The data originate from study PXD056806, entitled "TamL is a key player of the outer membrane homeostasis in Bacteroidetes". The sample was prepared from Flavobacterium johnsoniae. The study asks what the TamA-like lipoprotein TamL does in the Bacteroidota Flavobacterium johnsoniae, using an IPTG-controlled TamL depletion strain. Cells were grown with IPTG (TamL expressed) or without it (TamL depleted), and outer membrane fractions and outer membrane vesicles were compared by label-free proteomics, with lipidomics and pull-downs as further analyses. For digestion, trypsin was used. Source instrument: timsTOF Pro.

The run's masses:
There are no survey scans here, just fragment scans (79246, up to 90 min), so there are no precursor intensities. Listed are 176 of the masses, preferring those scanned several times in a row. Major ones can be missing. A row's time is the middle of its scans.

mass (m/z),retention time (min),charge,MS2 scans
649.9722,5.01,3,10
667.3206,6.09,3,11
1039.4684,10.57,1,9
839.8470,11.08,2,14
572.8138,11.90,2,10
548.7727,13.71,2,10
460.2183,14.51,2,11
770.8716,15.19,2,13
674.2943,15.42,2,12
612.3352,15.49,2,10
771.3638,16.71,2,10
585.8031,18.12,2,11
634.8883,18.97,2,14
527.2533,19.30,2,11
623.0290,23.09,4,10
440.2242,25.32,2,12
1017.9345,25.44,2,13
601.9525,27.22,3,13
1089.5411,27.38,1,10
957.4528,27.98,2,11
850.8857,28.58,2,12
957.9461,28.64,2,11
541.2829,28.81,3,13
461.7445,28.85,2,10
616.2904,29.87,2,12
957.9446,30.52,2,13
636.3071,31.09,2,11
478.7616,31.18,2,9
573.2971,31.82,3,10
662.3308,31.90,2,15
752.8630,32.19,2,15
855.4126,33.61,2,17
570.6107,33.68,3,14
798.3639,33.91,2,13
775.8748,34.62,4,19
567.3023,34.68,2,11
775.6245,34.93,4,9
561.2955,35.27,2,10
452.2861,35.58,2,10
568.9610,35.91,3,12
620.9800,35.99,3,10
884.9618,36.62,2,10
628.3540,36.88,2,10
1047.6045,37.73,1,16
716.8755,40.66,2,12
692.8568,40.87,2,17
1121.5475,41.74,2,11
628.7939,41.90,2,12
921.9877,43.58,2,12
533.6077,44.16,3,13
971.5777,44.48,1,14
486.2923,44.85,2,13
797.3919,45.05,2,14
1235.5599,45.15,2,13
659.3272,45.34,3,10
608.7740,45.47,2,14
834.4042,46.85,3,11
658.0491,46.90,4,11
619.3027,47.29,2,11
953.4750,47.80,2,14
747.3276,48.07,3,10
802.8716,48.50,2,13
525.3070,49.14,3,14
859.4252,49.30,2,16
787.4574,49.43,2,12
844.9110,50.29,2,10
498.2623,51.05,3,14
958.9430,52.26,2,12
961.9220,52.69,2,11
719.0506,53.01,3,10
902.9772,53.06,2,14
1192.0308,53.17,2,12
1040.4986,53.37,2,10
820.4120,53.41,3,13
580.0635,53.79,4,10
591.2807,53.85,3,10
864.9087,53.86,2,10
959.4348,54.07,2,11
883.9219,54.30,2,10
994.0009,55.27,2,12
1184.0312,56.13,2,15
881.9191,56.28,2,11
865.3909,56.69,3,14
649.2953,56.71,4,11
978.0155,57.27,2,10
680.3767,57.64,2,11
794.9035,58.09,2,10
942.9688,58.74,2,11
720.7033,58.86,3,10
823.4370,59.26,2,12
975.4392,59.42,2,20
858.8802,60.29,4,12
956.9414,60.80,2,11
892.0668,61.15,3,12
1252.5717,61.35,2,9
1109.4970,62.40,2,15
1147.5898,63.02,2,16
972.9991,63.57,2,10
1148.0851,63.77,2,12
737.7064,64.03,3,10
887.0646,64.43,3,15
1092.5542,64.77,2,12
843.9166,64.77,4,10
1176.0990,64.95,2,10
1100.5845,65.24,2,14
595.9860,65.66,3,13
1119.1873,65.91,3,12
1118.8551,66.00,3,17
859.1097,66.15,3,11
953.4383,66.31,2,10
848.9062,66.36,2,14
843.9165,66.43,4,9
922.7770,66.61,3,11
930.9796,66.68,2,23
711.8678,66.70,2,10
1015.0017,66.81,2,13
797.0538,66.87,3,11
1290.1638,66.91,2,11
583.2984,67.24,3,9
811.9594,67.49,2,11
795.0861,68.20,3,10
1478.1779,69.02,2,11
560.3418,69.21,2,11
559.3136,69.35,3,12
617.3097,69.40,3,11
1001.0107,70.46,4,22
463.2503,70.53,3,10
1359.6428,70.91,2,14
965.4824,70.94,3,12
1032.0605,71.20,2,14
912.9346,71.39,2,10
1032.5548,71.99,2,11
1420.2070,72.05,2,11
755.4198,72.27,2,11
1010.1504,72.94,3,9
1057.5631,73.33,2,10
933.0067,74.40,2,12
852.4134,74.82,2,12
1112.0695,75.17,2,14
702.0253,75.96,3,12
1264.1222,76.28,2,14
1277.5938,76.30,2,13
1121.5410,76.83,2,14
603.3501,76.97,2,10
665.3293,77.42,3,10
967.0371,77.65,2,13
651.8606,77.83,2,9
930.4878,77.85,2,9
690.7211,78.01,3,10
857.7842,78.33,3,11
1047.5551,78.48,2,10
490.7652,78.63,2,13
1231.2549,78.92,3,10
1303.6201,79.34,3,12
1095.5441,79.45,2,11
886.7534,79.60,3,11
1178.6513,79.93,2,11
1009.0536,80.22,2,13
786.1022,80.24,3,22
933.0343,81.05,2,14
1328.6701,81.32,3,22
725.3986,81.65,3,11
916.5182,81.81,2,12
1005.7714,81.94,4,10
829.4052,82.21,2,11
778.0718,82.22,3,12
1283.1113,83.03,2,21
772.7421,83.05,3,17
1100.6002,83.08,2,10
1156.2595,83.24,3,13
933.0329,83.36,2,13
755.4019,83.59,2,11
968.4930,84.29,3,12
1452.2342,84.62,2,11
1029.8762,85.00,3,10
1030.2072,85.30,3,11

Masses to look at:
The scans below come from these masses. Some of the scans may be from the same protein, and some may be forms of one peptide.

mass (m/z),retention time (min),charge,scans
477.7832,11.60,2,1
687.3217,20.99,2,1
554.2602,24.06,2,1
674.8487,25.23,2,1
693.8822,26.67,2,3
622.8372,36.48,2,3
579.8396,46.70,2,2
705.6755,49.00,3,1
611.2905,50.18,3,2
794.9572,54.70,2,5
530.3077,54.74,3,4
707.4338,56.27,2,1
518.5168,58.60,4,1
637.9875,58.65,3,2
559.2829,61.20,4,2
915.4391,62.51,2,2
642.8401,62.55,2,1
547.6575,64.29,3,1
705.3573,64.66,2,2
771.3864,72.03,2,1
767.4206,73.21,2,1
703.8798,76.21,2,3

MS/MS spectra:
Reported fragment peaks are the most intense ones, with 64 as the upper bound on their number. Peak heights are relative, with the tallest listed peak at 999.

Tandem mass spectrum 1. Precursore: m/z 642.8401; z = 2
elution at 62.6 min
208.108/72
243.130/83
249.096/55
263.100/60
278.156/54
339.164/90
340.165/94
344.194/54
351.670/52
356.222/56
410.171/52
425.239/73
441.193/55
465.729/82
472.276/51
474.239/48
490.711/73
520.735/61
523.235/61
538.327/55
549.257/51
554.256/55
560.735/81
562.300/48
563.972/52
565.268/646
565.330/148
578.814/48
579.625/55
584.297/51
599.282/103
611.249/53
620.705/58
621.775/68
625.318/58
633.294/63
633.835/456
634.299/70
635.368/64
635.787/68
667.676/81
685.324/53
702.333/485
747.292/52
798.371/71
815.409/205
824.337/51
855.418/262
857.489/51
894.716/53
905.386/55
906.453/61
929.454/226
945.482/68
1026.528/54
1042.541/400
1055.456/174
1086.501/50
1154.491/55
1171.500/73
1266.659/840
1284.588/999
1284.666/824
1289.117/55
First choice: EILNIHGEGFR
Posterior probability: 99%
Lower-ranked matches: none found
Source protein: DNA-binding response regulator, OmpR family, contains REC and winged-helix (WHTH) domain (SAMN05444388_104116, A0A1M5MBT7)
Matched peaks: b(2) = 243.130, y(6)++ = 351.670, b(3) = 356.222, y(5) = 565.268, b(5)-H2O = 565.330, precursor-H2O++ = 633.835, y(6) = 702.333, y(7)-NH3 = 798.371, y(7) = 815.409, b(8) = 906.453, y(8) = 929.454, b(9)-H2O = 945.482, y(9) = 1042.541, precursor = 1284.666

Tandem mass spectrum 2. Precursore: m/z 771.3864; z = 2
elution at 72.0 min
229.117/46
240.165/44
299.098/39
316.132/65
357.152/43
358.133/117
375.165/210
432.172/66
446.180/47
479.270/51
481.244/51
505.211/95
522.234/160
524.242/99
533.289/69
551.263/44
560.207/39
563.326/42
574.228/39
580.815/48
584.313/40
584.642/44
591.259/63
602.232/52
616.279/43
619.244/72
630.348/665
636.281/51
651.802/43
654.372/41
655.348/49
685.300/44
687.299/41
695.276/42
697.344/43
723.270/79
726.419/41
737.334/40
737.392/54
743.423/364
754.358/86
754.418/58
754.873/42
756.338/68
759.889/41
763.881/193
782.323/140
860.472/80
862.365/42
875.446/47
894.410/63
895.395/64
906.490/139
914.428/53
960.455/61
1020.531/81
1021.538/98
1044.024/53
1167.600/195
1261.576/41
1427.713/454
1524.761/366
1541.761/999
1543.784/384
First choice: NPYFNYLPLDGTK
Posterior probability: 99%
Lower-ranked matches: none found
Source protein: FAD dependent oxidoreductase (Fjoh_1858, A5FIT3)
Matched peaks: LD internal = 229.117, b(3)-H2O = 357.152, b(3)-NH3 = 358.133, b(3) = 375.165, b(4)-NH3 = 505.211, b(4) = 522.234, y(5) = 533.289, y(10)++ = 584.313, b(5)-NH3 = 619.244, y(6) = 630.348, b(5) = 636.281, PYFNY internal = 685.300, y(7) = 743.423, b(6)-NH3 = 782.323, b(7)-H2O = 894.410, b(7)-NH3 = 895.395, y(8) = 906.490, y(9) = 1020.531, y(9) iso1 = 1021.538, y(10) = 1167.600, y(12) = 1427.713, precursor = 1541.761

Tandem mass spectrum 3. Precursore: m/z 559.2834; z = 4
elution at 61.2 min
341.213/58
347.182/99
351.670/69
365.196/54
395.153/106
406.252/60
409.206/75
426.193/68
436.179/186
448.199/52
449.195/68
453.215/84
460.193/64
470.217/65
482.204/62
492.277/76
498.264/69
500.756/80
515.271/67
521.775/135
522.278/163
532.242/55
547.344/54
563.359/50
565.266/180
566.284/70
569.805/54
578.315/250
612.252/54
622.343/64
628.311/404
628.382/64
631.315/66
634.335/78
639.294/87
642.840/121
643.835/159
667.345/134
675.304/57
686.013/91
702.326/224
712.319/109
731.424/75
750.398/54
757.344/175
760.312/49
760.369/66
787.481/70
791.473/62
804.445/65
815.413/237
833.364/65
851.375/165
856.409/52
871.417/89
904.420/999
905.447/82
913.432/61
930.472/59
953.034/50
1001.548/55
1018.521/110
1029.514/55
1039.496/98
Compared with scan 1, the neutral mass is about 949.44 Da heavier. Recurring here: scan 1's y(5), y(6), y(6)++ and y(7).
First choice: YLKSDEDVEILNIHGEGFR
Posterior probability: 90%
Lower-ranked matches: none found
Source protein: DNA-binding response regulator, OmpR family, contains REC and winged-helix (WHTH) domain (SAMN05444388_104116, A0A1M5MBT7)
Matched peaks: y(6)++ = 351.670, b(7)++ = 426.193, b(4) = 492.277, y(9)++ = 521.775, y(9)++ iso1 = 522.278, y(5) = 565.266, y(10)-NH3++ = 569.805, y(10)++ = 578.315, y(11)-NH3++ = 634.335, y(11)++ = 642.840, y(6) = 702.326, y(7) = 815.413, b(7)-H2O = 833.364, b(7) = 851.375

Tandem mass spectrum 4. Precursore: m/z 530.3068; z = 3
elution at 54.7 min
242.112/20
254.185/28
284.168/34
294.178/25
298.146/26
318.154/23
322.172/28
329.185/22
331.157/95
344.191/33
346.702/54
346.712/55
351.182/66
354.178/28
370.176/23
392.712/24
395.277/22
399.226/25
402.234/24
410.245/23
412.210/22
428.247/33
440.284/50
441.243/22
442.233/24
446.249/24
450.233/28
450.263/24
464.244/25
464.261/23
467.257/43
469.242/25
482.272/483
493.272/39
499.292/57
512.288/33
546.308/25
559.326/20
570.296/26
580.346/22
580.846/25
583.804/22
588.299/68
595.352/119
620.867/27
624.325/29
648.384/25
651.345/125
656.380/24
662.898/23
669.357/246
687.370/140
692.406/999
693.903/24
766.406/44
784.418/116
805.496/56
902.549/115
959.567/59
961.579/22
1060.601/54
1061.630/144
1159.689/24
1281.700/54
First choice: TTGAVVTGPIPLPTHK
Posterior probability: 99%
Lower-ranked matches: none found
Source protein: Small ribosomal subunit protein uS10 (rpsJ, A5FMY2)
Matched peaks: b(3)-H2O = 242.112, y(2) = 284.168, b(4) = 331.157, y(6)++ = 346.712, y(4)-H2O = 464.261, y(4) = 482.272, y(11)++ = 580.346, y(11)++ iso1 = 580.846, y(5) = 595.352, y(12)-H2O++ = 620.867, y(13)-H2O++ = 656.380, b(8)-H2O = 669.357, b(8) = 687.370, y(6) = 692.406, y(14)++ = 693.903, b(9)-H2O = 766.406, b(9) = 784.418, y(7) = 805.496, y(8) = 902.549, y(9) = 959.567, y(10) = 1060.601, y(11) = 1159.689

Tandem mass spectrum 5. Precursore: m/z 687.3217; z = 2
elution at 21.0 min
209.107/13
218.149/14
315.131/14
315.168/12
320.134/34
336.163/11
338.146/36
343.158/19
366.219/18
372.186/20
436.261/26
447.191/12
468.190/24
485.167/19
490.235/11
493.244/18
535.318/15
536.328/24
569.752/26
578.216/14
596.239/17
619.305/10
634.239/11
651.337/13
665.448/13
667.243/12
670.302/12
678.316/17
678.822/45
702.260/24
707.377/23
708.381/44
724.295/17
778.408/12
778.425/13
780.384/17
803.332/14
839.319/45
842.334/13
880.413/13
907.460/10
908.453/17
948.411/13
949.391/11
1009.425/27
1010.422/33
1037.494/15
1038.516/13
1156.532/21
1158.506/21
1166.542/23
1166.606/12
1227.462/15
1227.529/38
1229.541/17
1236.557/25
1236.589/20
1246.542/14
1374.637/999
First choice: HAEEEAGDVAFAK
Posterior probability: 99%
Lower-ranked matches: none found
Source protein: Phosphoglycerate kinase (pgk, A0A1M6PP41)
Matched peaks: b(2) = 209.107, y(2) = 218.149, b(3)-H2O = 320.134, b(3) = 338.146, y(4) = 436.261, y(5) = 535.318, b(11)-H2O++ = 569.752, b(5)-H2O = 578.216, b(5) = 596.239, precursor-H2O++ = 678.316, y(7) = 707.377, b(7) = 724.295, y(8) = 778.408, b(8) = 839.319, y(9) = 907.460, b(10) = 1009.425, b(10) iso1 = 1010.422, b(12) = 1227.529, y(12) = 1236.589

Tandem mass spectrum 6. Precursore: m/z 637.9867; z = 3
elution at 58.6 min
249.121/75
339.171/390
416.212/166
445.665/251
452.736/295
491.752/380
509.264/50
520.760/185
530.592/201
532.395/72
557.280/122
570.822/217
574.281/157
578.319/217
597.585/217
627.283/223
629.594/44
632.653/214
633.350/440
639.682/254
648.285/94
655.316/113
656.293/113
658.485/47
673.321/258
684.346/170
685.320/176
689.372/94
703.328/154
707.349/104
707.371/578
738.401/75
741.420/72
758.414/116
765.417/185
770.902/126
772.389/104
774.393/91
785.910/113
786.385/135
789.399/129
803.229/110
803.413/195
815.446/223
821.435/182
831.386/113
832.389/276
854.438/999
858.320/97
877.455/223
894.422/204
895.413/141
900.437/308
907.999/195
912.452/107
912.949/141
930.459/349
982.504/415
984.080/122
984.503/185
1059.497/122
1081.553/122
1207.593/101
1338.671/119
First choice: SADTKAEQVQFEFNIGK
Posterior probability: 99%
Lower-ranked matches: none found
Source protein: DNA-binding response regulator, OmpR family, contains REC and winged-helix (WHTH) domain (SAMN05444388_104116, A0A1M5MBT7)
Matched peaks: ADTK internal = 416.212, y(8)++ = 491.752, b(10)-H2O++ = 520.760, b(6) = 574.281, y(5) = 578.319, b(7)-H2O = 685.320, y(6)-H2O = 689.372, b(7) = 703.328, y(6) = 707.371, b(8) = 831.386, y(7) = 854.438, y(15)++ = 877.455, b(9)-H2O = 912.452, y(16)++ = 912.949, b(9) = 930.459, y(8) = 982.504, y(9) = 1081.553, y(11) = 1338.671

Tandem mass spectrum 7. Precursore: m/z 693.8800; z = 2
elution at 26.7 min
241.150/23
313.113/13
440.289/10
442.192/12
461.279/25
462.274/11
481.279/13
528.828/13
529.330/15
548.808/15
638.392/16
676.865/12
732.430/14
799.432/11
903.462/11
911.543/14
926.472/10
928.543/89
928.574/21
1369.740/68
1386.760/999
First choice: NSEKPVTAVLGGSK
Posterior probability: 90%
Lower-ranked matches: none found
Source protein: Phosphoglycerate kinase (pgk, A0A1M6PP41)
Matched peaks: b(3)-H2O = 313.113, b(4)-NH3 = 442.192, y(5) = 461.279, y(11)++ = 528.828, y(11)++ iso1 = 529.330, b(11)++ = 548.808, y(8) = 732.430, y(10) = 928.543, precursor = 1386.760

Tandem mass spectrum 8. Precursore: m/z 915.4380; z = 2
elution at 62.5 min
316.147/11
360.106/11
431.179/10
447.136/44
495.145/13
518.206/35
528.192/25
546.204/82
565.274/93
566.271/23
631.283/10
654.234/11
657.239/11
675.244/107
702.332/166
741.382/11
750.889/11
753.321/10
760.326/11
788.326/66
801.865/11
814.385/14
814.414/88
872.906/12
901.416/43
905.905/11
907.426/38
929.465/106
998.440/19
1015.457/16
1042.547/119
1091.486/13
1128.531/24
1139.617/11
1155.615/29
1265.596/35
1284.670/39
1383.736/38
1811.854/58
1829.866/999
Relative to scan 3, the neutral mass is about 404.24 Da lighter. The peaks in common include that scan's y(5) and y(6). Shifted by that mass: that scan's b(7) to 447.136 (b(4) here).
First choice: SDEDVEILNIHGEGFR
Posterior probability: 99%
Lower-ranked matches: none found
Source protein: DNA-binding response regulator, OmpR family, contains REC and winged-helix (WHTH) domain (SAMN05444388_104116, A0A1M5MBT7)
Matched peaks: DED internal = 360.106, b(4) = 447.136, a(5) = 518.206, b(5)-H2O = 528.192, b(5) = 546.204, y(5) = 565.274, b(6)-H2O = 657.239, b(6) = 675.244, y(6) = 702.332, y(13)-NH3++ = 741.382, b(7) = 788.326, y(14)++ = 814.414, b(8) = 901.416, y(8) = 929.465, b(9)-NH3 = 998.440, b(9) = 1015.457, y(9) = 1042.547, b(10) = 1128.531, y(10) = 1155.615, b(11) = 1265.596, y(11) = 1284.670, y(12) = 1383.736, precursor = 1829.866

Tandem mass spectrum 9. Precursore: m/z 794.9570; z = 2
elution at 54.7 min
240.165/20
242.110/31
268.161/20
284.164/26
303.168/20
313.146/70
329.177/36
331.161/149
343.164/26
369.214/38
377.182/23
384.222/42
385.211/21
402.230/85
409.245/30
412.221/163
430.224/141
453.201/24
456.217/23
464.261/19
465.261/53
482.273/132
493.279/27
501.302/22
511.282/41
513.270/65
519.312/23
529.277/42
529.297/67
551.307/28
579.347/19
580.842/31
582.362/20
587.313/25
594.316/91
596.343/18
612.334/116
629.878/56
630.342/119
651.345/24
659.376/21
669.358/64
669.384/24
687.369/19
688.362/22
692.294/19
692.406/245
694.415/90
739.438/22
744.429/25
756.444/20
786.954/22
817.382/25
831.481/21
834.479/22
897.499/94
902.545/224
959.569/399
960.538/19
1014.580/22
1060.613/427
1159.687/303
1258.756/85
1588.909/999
The same neutral mass as scan 4, at another charge and at about the same time. The peaks in common include scan 4's b(4), b(8), y(4), y(6), y(8), y(9), y(10) and y(11).
First choice: TTGAVVTGPIPLPTHK
Posterior probability: 99%
Lower-ranked matches: none found
Source protein: Small ribosomal subunit protein uS10 (rpsJ, A5FMY2)
Matched peaks: b(3)-H2O = 242.110, a(4) = 303.168, b(4)-H2O = 313.146, b(4) = 331.161, TGPI internal = 369.214, PLPT internal = 409.245, b(5)-H2O = 412.221, b(5) = 430.224, y(4)-H2O = 464.261, y(4) = 482.273, a(6) = 501.302, b(6)-H2O = 511.282, b(6) = 529.297, b(7)-H2O = 612.334, y(12)++ = 629.878, b(7) = 630.342, a(8) = 659.376, b(8)-H2O = 669.358, b(8) = 687.369, y(6) = 692.406, y(15)++ = 744.429, b(10) = 897.499, y(8) = 902.545, y(9) = 959.569, y(10) = 1060.613, y(11) = 1159.687, y(12) = 1258.756, precursor = 1588.909

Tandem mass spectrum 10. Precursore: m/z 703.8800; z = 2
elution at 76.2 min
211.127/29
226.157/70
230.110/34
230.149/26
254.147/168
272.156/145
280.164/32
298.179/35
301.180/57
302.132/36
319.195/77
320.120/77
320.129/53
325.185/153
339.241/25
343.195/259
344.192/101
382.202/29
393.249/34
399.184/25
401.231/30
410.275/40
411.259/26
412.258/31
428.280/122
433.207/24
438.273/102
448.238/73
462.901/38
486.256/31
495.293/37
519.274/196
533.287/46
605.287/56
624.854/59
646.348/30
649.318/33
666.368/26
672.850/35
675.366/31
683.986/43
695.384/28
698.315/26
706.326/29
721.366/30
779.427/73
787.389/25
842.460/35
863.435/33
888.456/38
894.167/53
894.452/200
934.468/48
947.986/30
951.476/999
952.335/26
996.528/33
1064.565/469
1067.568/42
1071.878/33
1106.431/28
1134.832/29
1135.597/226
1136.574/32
First choice: GTIALGDFIAEATK
Posterior probability: 99%
Lower-ranked matches: none found
Source protein: Phosphoglycerate kinase (pgk, A0A1M6PP41)
Matched peaks: y(2)-H2O = 230.149, b(3)-H2O = 254.147, b(3) = 272.156, EAT internal = 302.132, y(3) = 319.195, GDF internal = 320.120, b(4)-H2O = 325.185, b(4) = 343.195, LGDF internal = 433.207, b(5)-H2O = 438.273, y(4) = 448.238, b(6)-H2O = 495.293, y(5) = 519.274, y(13)-H2O++ = 666.368, y(13)++ = 675.366, y(7) = 779.427, y(8) = 894.452, y(9) = 951.476, y(10) = 1064.565, y(11) = 1135.597

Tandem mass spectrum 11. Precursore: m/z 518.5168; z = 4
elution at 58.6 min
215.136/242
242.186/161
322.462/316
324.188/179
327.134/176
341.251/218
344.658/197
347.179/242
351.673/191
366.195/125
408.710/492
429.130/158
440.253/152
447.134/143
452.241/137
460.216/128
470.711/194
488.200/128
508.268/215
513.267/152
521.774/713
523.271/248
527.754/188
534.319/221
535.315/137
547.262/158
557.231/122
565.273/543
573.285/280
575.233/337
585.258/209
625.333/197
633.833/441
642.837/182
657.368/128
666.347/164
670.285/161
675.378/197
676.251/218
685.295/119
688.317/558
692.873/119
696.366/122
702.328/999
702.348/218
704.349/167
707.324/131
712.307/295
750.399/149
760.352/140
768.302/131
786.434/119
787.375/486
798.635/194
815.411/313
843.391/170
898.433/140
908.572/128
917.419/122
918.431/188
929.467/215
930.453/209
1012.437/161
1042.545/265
Relative to scan 3, the neutral mass is about 163.07 Da lighter. Shared peaks include that scan's y(5), y(6), y(6)++, y(7), y(9)++ and y(11)++. Moved by the same mass, divided by the ion's charge: that scan's b(7) to 688.317 (b(6) here), b(7)++ to 344.658 (b(6)++ here).
First choice: LKSDEDVEILNIHGEGFR
Posterior probability: 99%
Lower-ranked matches: none found
Source protein: DNA-binding response regulator, OmpR family, contains REC and winged-helix (WHTH) domain (SAMN05444388_104116, A0A1M5MBT7)
Matched peaks: b(2) = 242.186, b(6)++ = 344.658, y(6)++ = 351.673, SDED internal = 447.134, y(9)-NH3++ = 513.267, y(9)++ = 521.774, y(5)-H2O = 547.262, y(5) = 565.273, b(5) = 573.285, y(11)-H2O++ = 633.833, y(11)++ = 642.837, y(6)-NH3 = 685.295, b(6) = 688.317, y(6) = 702.328, b(7) = 787.375, y(7) = 815.411, y(8) = 929.467, y(9) = 1042.545

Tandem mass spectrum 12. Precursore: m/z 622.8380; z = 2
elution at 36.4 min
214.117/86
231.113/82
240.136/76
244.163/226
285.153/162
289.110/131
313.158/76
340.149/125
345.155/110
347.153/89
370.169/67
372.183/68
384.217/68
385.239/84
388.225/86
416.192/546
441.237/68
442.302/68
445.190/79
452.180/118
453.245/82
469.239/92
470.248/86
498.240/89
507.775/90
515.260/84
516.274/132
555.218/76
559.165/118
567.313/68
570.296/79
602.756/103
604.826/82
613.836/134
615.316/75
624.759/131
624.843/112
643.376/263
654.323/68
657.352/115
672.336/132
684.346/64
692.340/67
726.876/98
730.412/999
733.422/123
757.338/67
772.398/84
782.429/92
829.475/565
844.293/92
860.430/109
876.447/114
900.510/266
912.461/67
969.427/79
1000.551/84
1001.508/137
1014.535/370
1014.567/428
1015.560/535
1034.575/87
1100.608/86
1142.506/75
First choice: MVNAVSNSVVPK
Posterior probability: 99%
Lower-ranked matches: none found
Source protein: Acetyl-CoA carboxylase, carboxyltransferase component (SAMN05444388_105291, A0A1M7BET7)
Matched peaks: VN internal = 214.117, b(2) = 231.113, y(2) = 244.163, VNA internal = 285.153, SNS internal = 289.110, b(3) = 345.155, NAVS internal = 372.183, b(4) = 416.192, y(4) = 442.302, b(5)-NH3 = 498.240, y(10)++ = 507.775, b(5) = 515.260, precursor-H2O++ = 613.836, y(6) = 643.376, y(7) = 730.412, y(8) = 829.475, y(9) = 900.510, b(10) = 1001.508, y(10) = 1014.567

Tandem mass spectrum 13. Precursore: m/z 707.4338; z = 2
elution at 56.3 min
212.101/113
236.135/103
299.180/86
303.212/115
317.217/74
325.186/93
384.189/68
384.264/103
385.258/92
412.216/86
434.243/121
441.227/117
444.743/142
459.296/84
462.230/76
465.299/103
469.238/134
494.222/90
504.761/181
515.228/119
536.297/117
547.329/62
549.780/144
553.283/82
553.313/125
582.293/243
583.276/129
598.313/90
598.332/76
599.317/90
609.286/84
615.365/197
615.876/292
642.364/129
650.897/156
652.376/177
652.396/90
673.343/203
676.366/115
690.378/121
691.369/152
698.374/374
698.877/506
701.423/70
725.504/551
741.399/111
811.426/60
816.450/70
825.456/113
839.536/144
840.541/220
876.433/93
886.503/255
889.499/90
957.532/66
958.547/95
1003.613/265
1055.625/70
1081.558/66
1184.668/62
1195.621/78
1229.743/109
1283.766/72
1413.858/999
First choice: IAGGLYNPVILKR
Posterior probability: 90%
Lower-ranked matches: none found
Source protein: FAD dependent oxidoreductase (Fjoh_1858, A5FIT3)
Matched peaks: y(2) = 303.212, y(11)++ = 615.365, y(12)++ = 650.897, y(6) = 725.504, y(7) = 839.536, y(11) = 1229.743, y(12)-NH3 = 1283.766, precursor = 1413.858

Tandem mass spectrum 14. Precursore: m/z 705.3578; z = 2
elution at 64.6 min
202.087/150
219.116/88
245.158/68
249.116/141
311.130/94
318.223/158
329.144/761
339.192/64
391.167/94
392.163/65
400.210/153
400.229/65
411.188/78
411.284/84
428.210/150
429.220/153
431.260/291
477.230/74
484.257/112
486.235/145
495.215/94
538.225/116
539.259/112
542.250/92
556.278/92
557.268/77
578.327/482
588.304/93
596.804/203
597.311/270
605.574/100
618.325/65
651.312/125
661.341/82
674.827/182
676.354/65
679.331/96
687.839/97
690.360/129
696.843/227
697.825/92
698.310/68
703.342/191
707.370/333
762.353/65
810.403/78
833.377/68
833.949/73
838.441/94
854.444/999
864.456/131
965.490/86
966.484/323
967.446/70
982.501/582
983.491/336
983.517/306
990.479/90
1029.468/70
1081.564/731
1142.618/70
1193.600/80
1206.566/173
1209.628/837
Against scan 6, the neutral mass is about 502.24 Da lighter. Recurring here: that scan's y(5), y(6), y(7), y(8) and y(9). Moved by the same mass: that scan's b(8) to 329.144 (b(3) here).
First choice: AEQVQFEFNIGK
Posterior probability: 99%
Lower-ranked matches: none found
Source protein: DNA-binding response regulator, OmpR family, contains REC and winged-helix (WHTH) domain (SAMN05444388_104116, A0A1M5MBT7)
Matched peaks: b(3)-H2O = 311.130, b(3) = 329.144, b(4)-NH3 = 411.188, b(4) = 428.210, y(4) = 431.260, FEFN internal = 538.225, b(5) = 556.278, y(5) = 578.327, y(10)-NH3++ = 596.804, y(10)-NH3++ iso1 = 597.311, precursor-NH3++ = 696.843, b(6) = 703.342, y(6) = 707.370, y(7) = 854.444, y(8)-NH3 = 965.490, y(8) = 982.501, y(9) = 1081.564, b(10) = 1206.566, y(10) = 1209.628

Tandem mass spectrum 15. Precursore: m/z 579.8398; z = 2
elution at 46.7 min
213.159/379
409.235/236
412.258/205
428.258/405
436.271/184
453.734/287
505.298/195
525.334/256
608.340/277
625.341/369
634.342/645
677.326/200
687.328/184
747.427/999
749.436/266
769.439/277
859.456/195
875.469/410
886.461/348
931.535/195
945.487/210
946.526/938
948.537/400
First choice: VLAQIEASSLK
Posterior probability: 99%
Lower-ranked matches: none found
Source protein: Acetyl-CoA carboxylase, carboxyltransferase component (SAMN05444388_105291, A0A1M7BET7)
Matched peaks: b(2) = 213.159, b(4) = 412.258, y(5) = 505.298, b(5) = 525.334, y(6) = 634.342, y(7) = 747.427, y(8) = 875.469, y(9) = 946.526

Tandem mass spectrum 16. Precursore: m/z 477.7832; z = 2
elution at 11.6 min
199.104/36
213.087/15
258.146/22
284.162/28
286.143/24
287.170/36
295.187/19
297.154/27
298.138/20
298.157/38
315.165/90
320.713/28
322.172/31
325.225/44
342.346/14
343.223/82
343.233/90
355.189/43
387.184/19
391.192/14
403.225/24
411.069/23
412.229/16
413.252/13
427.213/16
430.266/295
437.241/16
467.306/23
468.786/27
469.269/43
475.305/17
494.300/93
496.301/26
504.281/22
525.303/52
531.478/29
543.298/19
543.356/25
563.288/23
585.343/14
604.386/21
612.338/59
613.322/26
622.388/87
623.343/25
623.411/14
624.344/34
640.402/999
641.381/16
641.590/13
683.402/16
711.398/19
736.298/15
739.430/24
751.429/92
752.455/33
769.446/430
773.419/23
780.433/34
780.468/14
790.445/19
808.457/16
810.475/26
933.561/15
First choice: GKEPISPVK
Posterior probability: 99%
Lower-ranked matches: none found
Source protein: Proton-dependent oligopeptide transporter, POT family (SAMN05444388_101521, A0A1M6QRT1)
Matched peaks: KE internal = 258.146, SPV internal = 284.162, a(3) = 287.170, b(3)-H2O = 297.154, b(3)-NH3 = 298.138, b(6)-NH3++ = 298.157, b(3) = 315.165, y(3)-H2O = 325.225, y(3) = 343.233, y(4) = 430.266, precursor-NH3++ = 469.269, PISPV internal = 494.300, b(5) = 525.303, b(6) = 612.338, y(6)-H2O = 622.388, y(6) = 640.402, y(7)-H2O = 751.429, y(7) = 769.446, b(8)-H2O = 790.445, b(8) = 808.457

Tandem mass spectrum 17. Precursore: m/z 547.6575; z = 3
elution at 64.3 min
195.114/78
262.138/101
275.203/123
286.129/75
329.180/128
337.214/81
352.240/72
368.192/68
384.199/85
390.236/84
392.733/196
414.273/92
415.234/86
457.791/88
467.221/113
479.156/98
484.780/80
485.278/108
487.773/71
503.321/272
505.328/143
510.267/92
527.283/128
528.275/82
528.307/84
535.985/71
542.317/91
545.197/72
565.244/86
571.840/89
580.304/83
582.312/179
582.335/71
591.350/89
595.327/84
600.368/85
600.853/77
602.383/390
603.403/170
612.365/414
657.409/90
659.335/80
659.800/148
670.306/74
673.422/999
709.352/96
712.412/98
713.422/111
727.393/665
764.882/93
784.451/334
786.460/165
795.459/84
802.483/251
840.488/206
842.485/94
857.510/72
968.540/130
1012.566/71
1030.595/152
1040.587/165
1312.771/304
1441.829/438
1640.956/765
First choice: AKELGIDLQAVLDKK
Posterior probability: 99%
Lower-ranked matches: none found
Source protein: Proton-dependent oligopeptide transporter, POT family (SAMN05444388_101521, A0A1M6QRT1)
Matched peaks: y(2) = 275.203, b(3) = 329.180, y(6)++ = 337.214, y(3) = 390.236, y(7)-NH3++ = 392.733, y(8)++ = 457.791, b(9)++ = 484.780, y(4) = 503.321, y(10)++ = 571.840, y(11)-H2O++ = 591.350, y(5) = 602.383, b(6) = 612.365, y(6) = 673.422, y(13)-H2O++ = 712.412, b(7) = 727.393, y(7)-NH3 = 784.451, b(8) = 840.488, b(9) = 968.540, y(9)-NH3 = 1012.566, y(12) = 1312.771, y(13) = 1441.829, precursor = 1640.956

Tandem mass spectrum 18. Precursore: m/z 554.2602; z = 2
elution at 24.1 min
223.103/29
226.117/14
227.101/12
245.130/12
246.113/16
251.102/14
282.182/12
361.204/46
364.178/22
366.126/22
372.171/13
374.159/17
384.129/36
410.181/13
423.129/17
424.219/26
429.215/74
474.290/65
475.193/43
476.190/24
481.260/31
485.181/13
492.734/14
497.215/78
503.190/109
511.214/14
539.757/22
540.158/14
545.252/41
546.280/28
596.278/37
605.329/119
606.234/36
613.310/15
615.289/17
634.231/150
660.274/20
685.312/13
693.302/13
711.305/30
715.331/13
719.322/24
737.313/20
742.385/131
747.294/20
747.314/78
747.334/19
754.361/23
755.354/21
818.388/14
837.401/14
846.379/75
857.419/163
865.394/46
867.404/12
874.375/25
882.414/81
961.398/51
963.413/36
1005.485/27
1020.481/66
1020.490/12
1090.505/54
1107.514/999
First choice: SYDHMLVDK
Posterior probability: 99%
Lower-ranked matches: none found
Source protein: Small ribosomal subunit protein uS10 (rpsJ, A5FMY2)
Matched peaks: a(2) = 223.103, b(2) = 251.102, y(3) = 361.204, b(3) = 366.126, b(6)++ = 374.159, DHM internal = 384.129, y(7)++ = 429.215, y(4) = 474.290, a(4) = 475.193, HMLV internal = 481.260, b(4)-H2O = 485.181, DHML internal = 497.215, b(4) = 503.190, precursor-H2O++ = 545.252, y(5) = 605.329, a(5) = 606.234, b(5) = 634.231, y(6) = 742.385, b(6) = 747.314, a(7) = 818.388, b(7) = 846.379, y(7) = 857.419, b(8) = 961.398, y(8) = 1020.481, precursor = 1107.514

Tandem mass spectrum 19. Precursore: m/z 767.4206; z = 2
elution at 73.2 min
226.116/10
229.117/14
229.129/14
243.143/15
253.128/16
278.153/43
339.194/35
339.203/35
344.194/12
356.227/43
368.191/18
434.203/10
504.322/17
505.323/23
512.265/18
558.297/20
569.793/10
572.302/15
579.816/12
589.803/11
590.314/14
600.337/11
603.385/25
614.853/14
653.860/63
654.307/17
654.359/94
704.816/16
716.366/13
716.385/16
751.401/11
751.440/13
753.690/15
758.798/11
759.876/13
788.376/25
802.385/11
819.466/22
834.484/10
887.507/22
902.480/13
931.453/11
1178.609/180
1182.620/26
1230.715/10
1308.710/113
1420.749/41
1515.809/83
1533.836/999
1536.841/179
First choice: LNKPFDSEVLLMK
Posterior probability: 99%
Lower-ranked matches: none found
Source protein: DNA-binding response regulator, OmpR family, contains REC and winged-helix (WHTH) domain (SAMN05444388_104116, A0A1M5MBT7)
Matched peaks: y(2) = 278.153, b(3)-NH3 = 339.203, b(3) = 356.227, y(4) = 504.322, b(10)++ = 572.302, y(10)++ = 589.803, y(5) = 603.385, y(11)++ = 653.860, y(11)++ iso1 = 654.359, y(7) = 819.466, b(8) = 931.453, y(10) = 1178.609, y(12) = 1420.749, precursor = 1533.836

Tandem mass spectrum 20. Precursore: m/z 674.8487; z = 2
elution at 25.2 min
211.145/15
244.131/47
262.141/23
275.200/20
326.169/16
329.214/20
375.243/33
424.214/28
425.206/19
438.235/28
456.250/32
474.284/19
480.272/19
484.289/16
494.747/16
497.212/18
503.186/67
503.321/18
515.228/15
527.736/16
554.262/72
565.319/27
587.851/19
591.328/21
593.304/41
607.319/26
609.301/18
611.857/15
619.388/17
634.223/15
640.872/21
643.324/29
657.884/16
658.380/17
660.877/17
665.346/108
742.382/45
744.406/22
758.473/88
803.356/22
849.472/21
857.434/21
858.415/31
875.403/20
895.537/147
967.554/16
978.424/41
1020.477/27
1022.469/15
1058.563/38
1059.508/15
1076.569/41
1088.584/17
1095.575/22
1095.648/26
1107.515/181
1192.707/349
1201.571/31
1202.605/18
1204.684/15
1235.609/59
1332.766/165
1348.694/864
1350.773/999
Relative to scan 18, the neutral mass is about 241.18 Da heavier. Recurring here: scan 18's y(4), y(6), y(7) and y(8). Shifted by that mass, divided by the ion's charge: scan 18's b(5) to 875.403 (b(7) here), b(6)++ to 494.747 (b(8)++ here).
First choice: LKSYDHMLVDK
Posterior probability: 90%
Lower-ranked matches: none found
Source protein: Small ribosomal subunit protein uS10 (rpsJ, A5FMY2)
Matched peaks: y(2)-H2O = 244.131, y(2) = 262.141, b(3) = 329.214, y(4) = 474.284, b(8)++ = 494.747, y(9)++ = 554.262, b(5) = 607.319, y(10)-H2O++ = 609.301, y(6) = 742.382, y(7) = 857.434, b(7) = 875.403, y(8) = 1020.477, y(9) = 1107.515, b(10) = 1202.605, y(10) = 1235.609, precursor = 1348.694

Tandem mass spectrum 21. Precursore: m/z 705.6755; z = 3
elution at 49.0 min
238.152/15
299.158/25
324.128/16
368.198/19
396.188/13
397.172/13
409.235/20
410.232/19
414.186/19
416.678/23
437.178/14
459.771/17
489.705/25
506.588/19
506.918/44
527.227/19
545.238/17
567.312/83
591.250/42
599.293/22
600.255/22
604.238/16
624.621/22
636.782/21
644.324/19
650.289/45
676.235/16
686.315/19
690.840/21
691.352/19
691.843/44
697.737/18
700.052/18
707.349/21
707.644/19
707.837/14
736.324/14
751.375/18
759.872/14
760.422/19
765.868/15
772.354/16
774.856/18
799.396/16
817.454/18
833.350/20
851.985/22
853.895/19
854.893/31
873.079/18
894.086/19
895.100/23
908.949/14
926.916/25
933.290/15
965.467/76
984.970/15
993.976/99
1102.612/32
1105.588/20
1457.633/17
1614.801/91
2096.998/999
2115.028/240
First choice: QGIDSPHDYGEVLHTGYVK
Posterior probability: 99%
Lower-ranked matches: none found
Source protein: FAD dependent oxidoreductase (Fjoh_1858, A5FIT3)
Matched peaks: b(4)-H2O = 396.188, b(4)-NH3 = 397.172, y(7)++ = 409.235, b(8)-H2O++ = 416.678, DSPH internal = 437.178, b(10)-NH3++ = 527.227, y(5) = 567.312, b(11)-H2O++ = 591.250, b(11)++ = 600.255, y(12)++ = 690.840, b(14)++ = 774.856, y(14)-NH3++ = 799.396, y(7) = 817.454, b(8)-NH3 = 833.350, b(16)++ = 853.895, b(17)-NH3++ = 926.916, y(17)++ = 965.467, b(18)++ = 984.970, y(18)++ = 993.976, y(14) = 1614.801

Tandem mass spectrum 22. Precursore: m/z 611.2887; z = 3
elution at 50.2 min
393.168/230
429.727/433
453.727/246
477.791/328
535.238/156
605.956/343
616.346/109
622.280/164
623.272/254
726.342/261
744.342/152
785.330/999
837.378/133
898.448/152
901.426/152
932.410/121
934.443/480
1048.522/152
First choice: KGEMQFGGVIYSDSADK
Posterior probability: 90%
Lower-ranked matches: none found
Source protein: Acetyl-CoA carboxylase, carboxyltransferase component (SAMN05444388_105291, A0A1M7BET7)
Matched peaks: y(7)++ = 393.168, y(5) = 535.238, y(7) = 785.330, b(9) = 934.443

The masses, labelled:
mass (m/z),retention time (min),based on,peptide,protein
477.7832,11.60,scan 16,GKEPISPVK,"Proton-dependent oligopeptide transporter, POT family (A0A1M6QRT1)"
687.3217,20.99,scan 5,HAEEEAGDVAFAK,pgk
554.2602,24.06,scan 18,SYDHMLVDK,rpsJ
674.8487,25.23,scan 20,LKSYDHMLVDK,rpsJ
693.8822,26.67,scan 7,NSEKPVTAVLGGSK,pgk
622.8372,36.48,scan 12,MVNAVSNSVVPK,"Acetyl-CoA carboxylase, carboxyltransferase component (A0A1M7BET7)"
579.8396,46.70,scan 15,VLAQIEASSLK,"Acetyl-CoA carboxylase, carboxyltransferase component (A0A1M7BET7)"
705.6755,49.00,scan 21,QGIDSPHDYGEVLHTGYVK,FAD dependent oxidoreductase (A5FIT3)
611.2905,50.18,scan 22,KGEMQFGGVIYSDSADK,"Acetyl-CoA carboxylase, carboxyltransferase component (A0A1M7BET7)"
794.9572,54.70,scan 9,TTGAVVTGPIPLPTHK,rpsJ
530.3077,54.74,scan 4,TTGAVVTGPIPLPTHK,rpsJ
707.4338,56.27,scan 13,IAGGLYNPVILKR,FAD dependent oxidoreductase (A5FIT3)
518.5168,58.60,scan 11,LKSDEDVEILNIHGEGFR,"DNA-binding response regulator, OmpR family, contains REC and winged-helix (WHTH) domain (A0A1M5MBT7)"
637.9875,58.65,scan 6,SADTKAEQVQFEFNIGK,"DNA-binding response regulator, OmpR family, contains REC and winged-helix (WHTH) domain (A0A1M5MBT7)"
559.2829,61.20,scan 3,YLKSDEDVEILNIHGEGFR,"DNA-binding response regulator, OmpR family, contains REC and winged-helix (WHTH) domain (A0A1M5MBT7)"
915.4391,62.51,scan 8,SDEDVEILNIHGEGFR,"DNA-binding response regulator, OmpR family, contains REC and winged-helix (WHTH) domain (A0A1M5MBT7)"
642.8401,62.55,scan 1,EILNIHGEGFR,"DNA-binding response regulator, OmpR family, contains REC and winged-helix (WHTH) domain (A0A1M5MBT7)"
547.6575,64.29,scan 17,AKELGIDLQAVLDKK,"Proton-dependent oligopeptide transporter, POT family (A0A1M6QRT1)"
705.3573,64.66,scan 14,AEQVQFEFNIGK,"DNA-binding response regulator, OmpR family, contains REC and winged-helix (WHTH) domain (A0A1M5MBT7)"
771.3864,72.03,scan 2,NPYFNYLPLDGTK,FAD dependent oxidoreductase (A5FIT3)
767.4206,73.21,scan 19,LNKPFDSEVLLMK,"DNA-binding response regulator, OmpR family, contains REC and winged-helix (WHTH) domain (A0A1M5MBT7)"
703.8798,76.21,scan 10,GTIALGDFIAEATK,pgk

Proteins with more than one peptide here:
- Scans 1, 3, 6, 8, 11, 14 and 19: 7 peptides of DNA-binding response regulator, OmpR family, contains REC and winged-helix (WHTH) domain (SAMN05444388_104116, A0A1M5MBT7). These scans cover residues 104-116, 125-141 and 211-229 of its 238 residues.
- Scans 2, 13 and 21: 3 peptides of FAD dependent oxidoreductase (Fjoh_1858, A5FIT3). These scans cover residues 40-52, 123-141 and 197-209 of its 357 residues.
- Scans 4, 9, 18 and 20: 3 peptides of Small ribosomal subunit protein uS10 (rpsJ, A5FMY2). These scans cover residues 9-19 and 30-45 of its 101 residues.
- Scans 5, 7 and 10: 3 peptides of Phosphoglycerate kinase (pgk, A0A1M6PP41). These scans cover residues 118-130, 184-197 and 330-343 of its 395 residues.
- Scans 12, 15 and 22: 3 peptides of Acetyl-CoA carboxylase, carboxyltransferase component (SAMN05444388_105291, A0A1M7BET7). These scans cover residues 345-361, 403-414 and 459-469 of its 542 residues.
- Scans 16 and 17: 2 peptides of Proton-dependent oligopeptide transporter, POT family (SAMN05444388_101521, A0A1M6QRT1). These scans cover residues 373-381 and 480-494 of its 558 residues.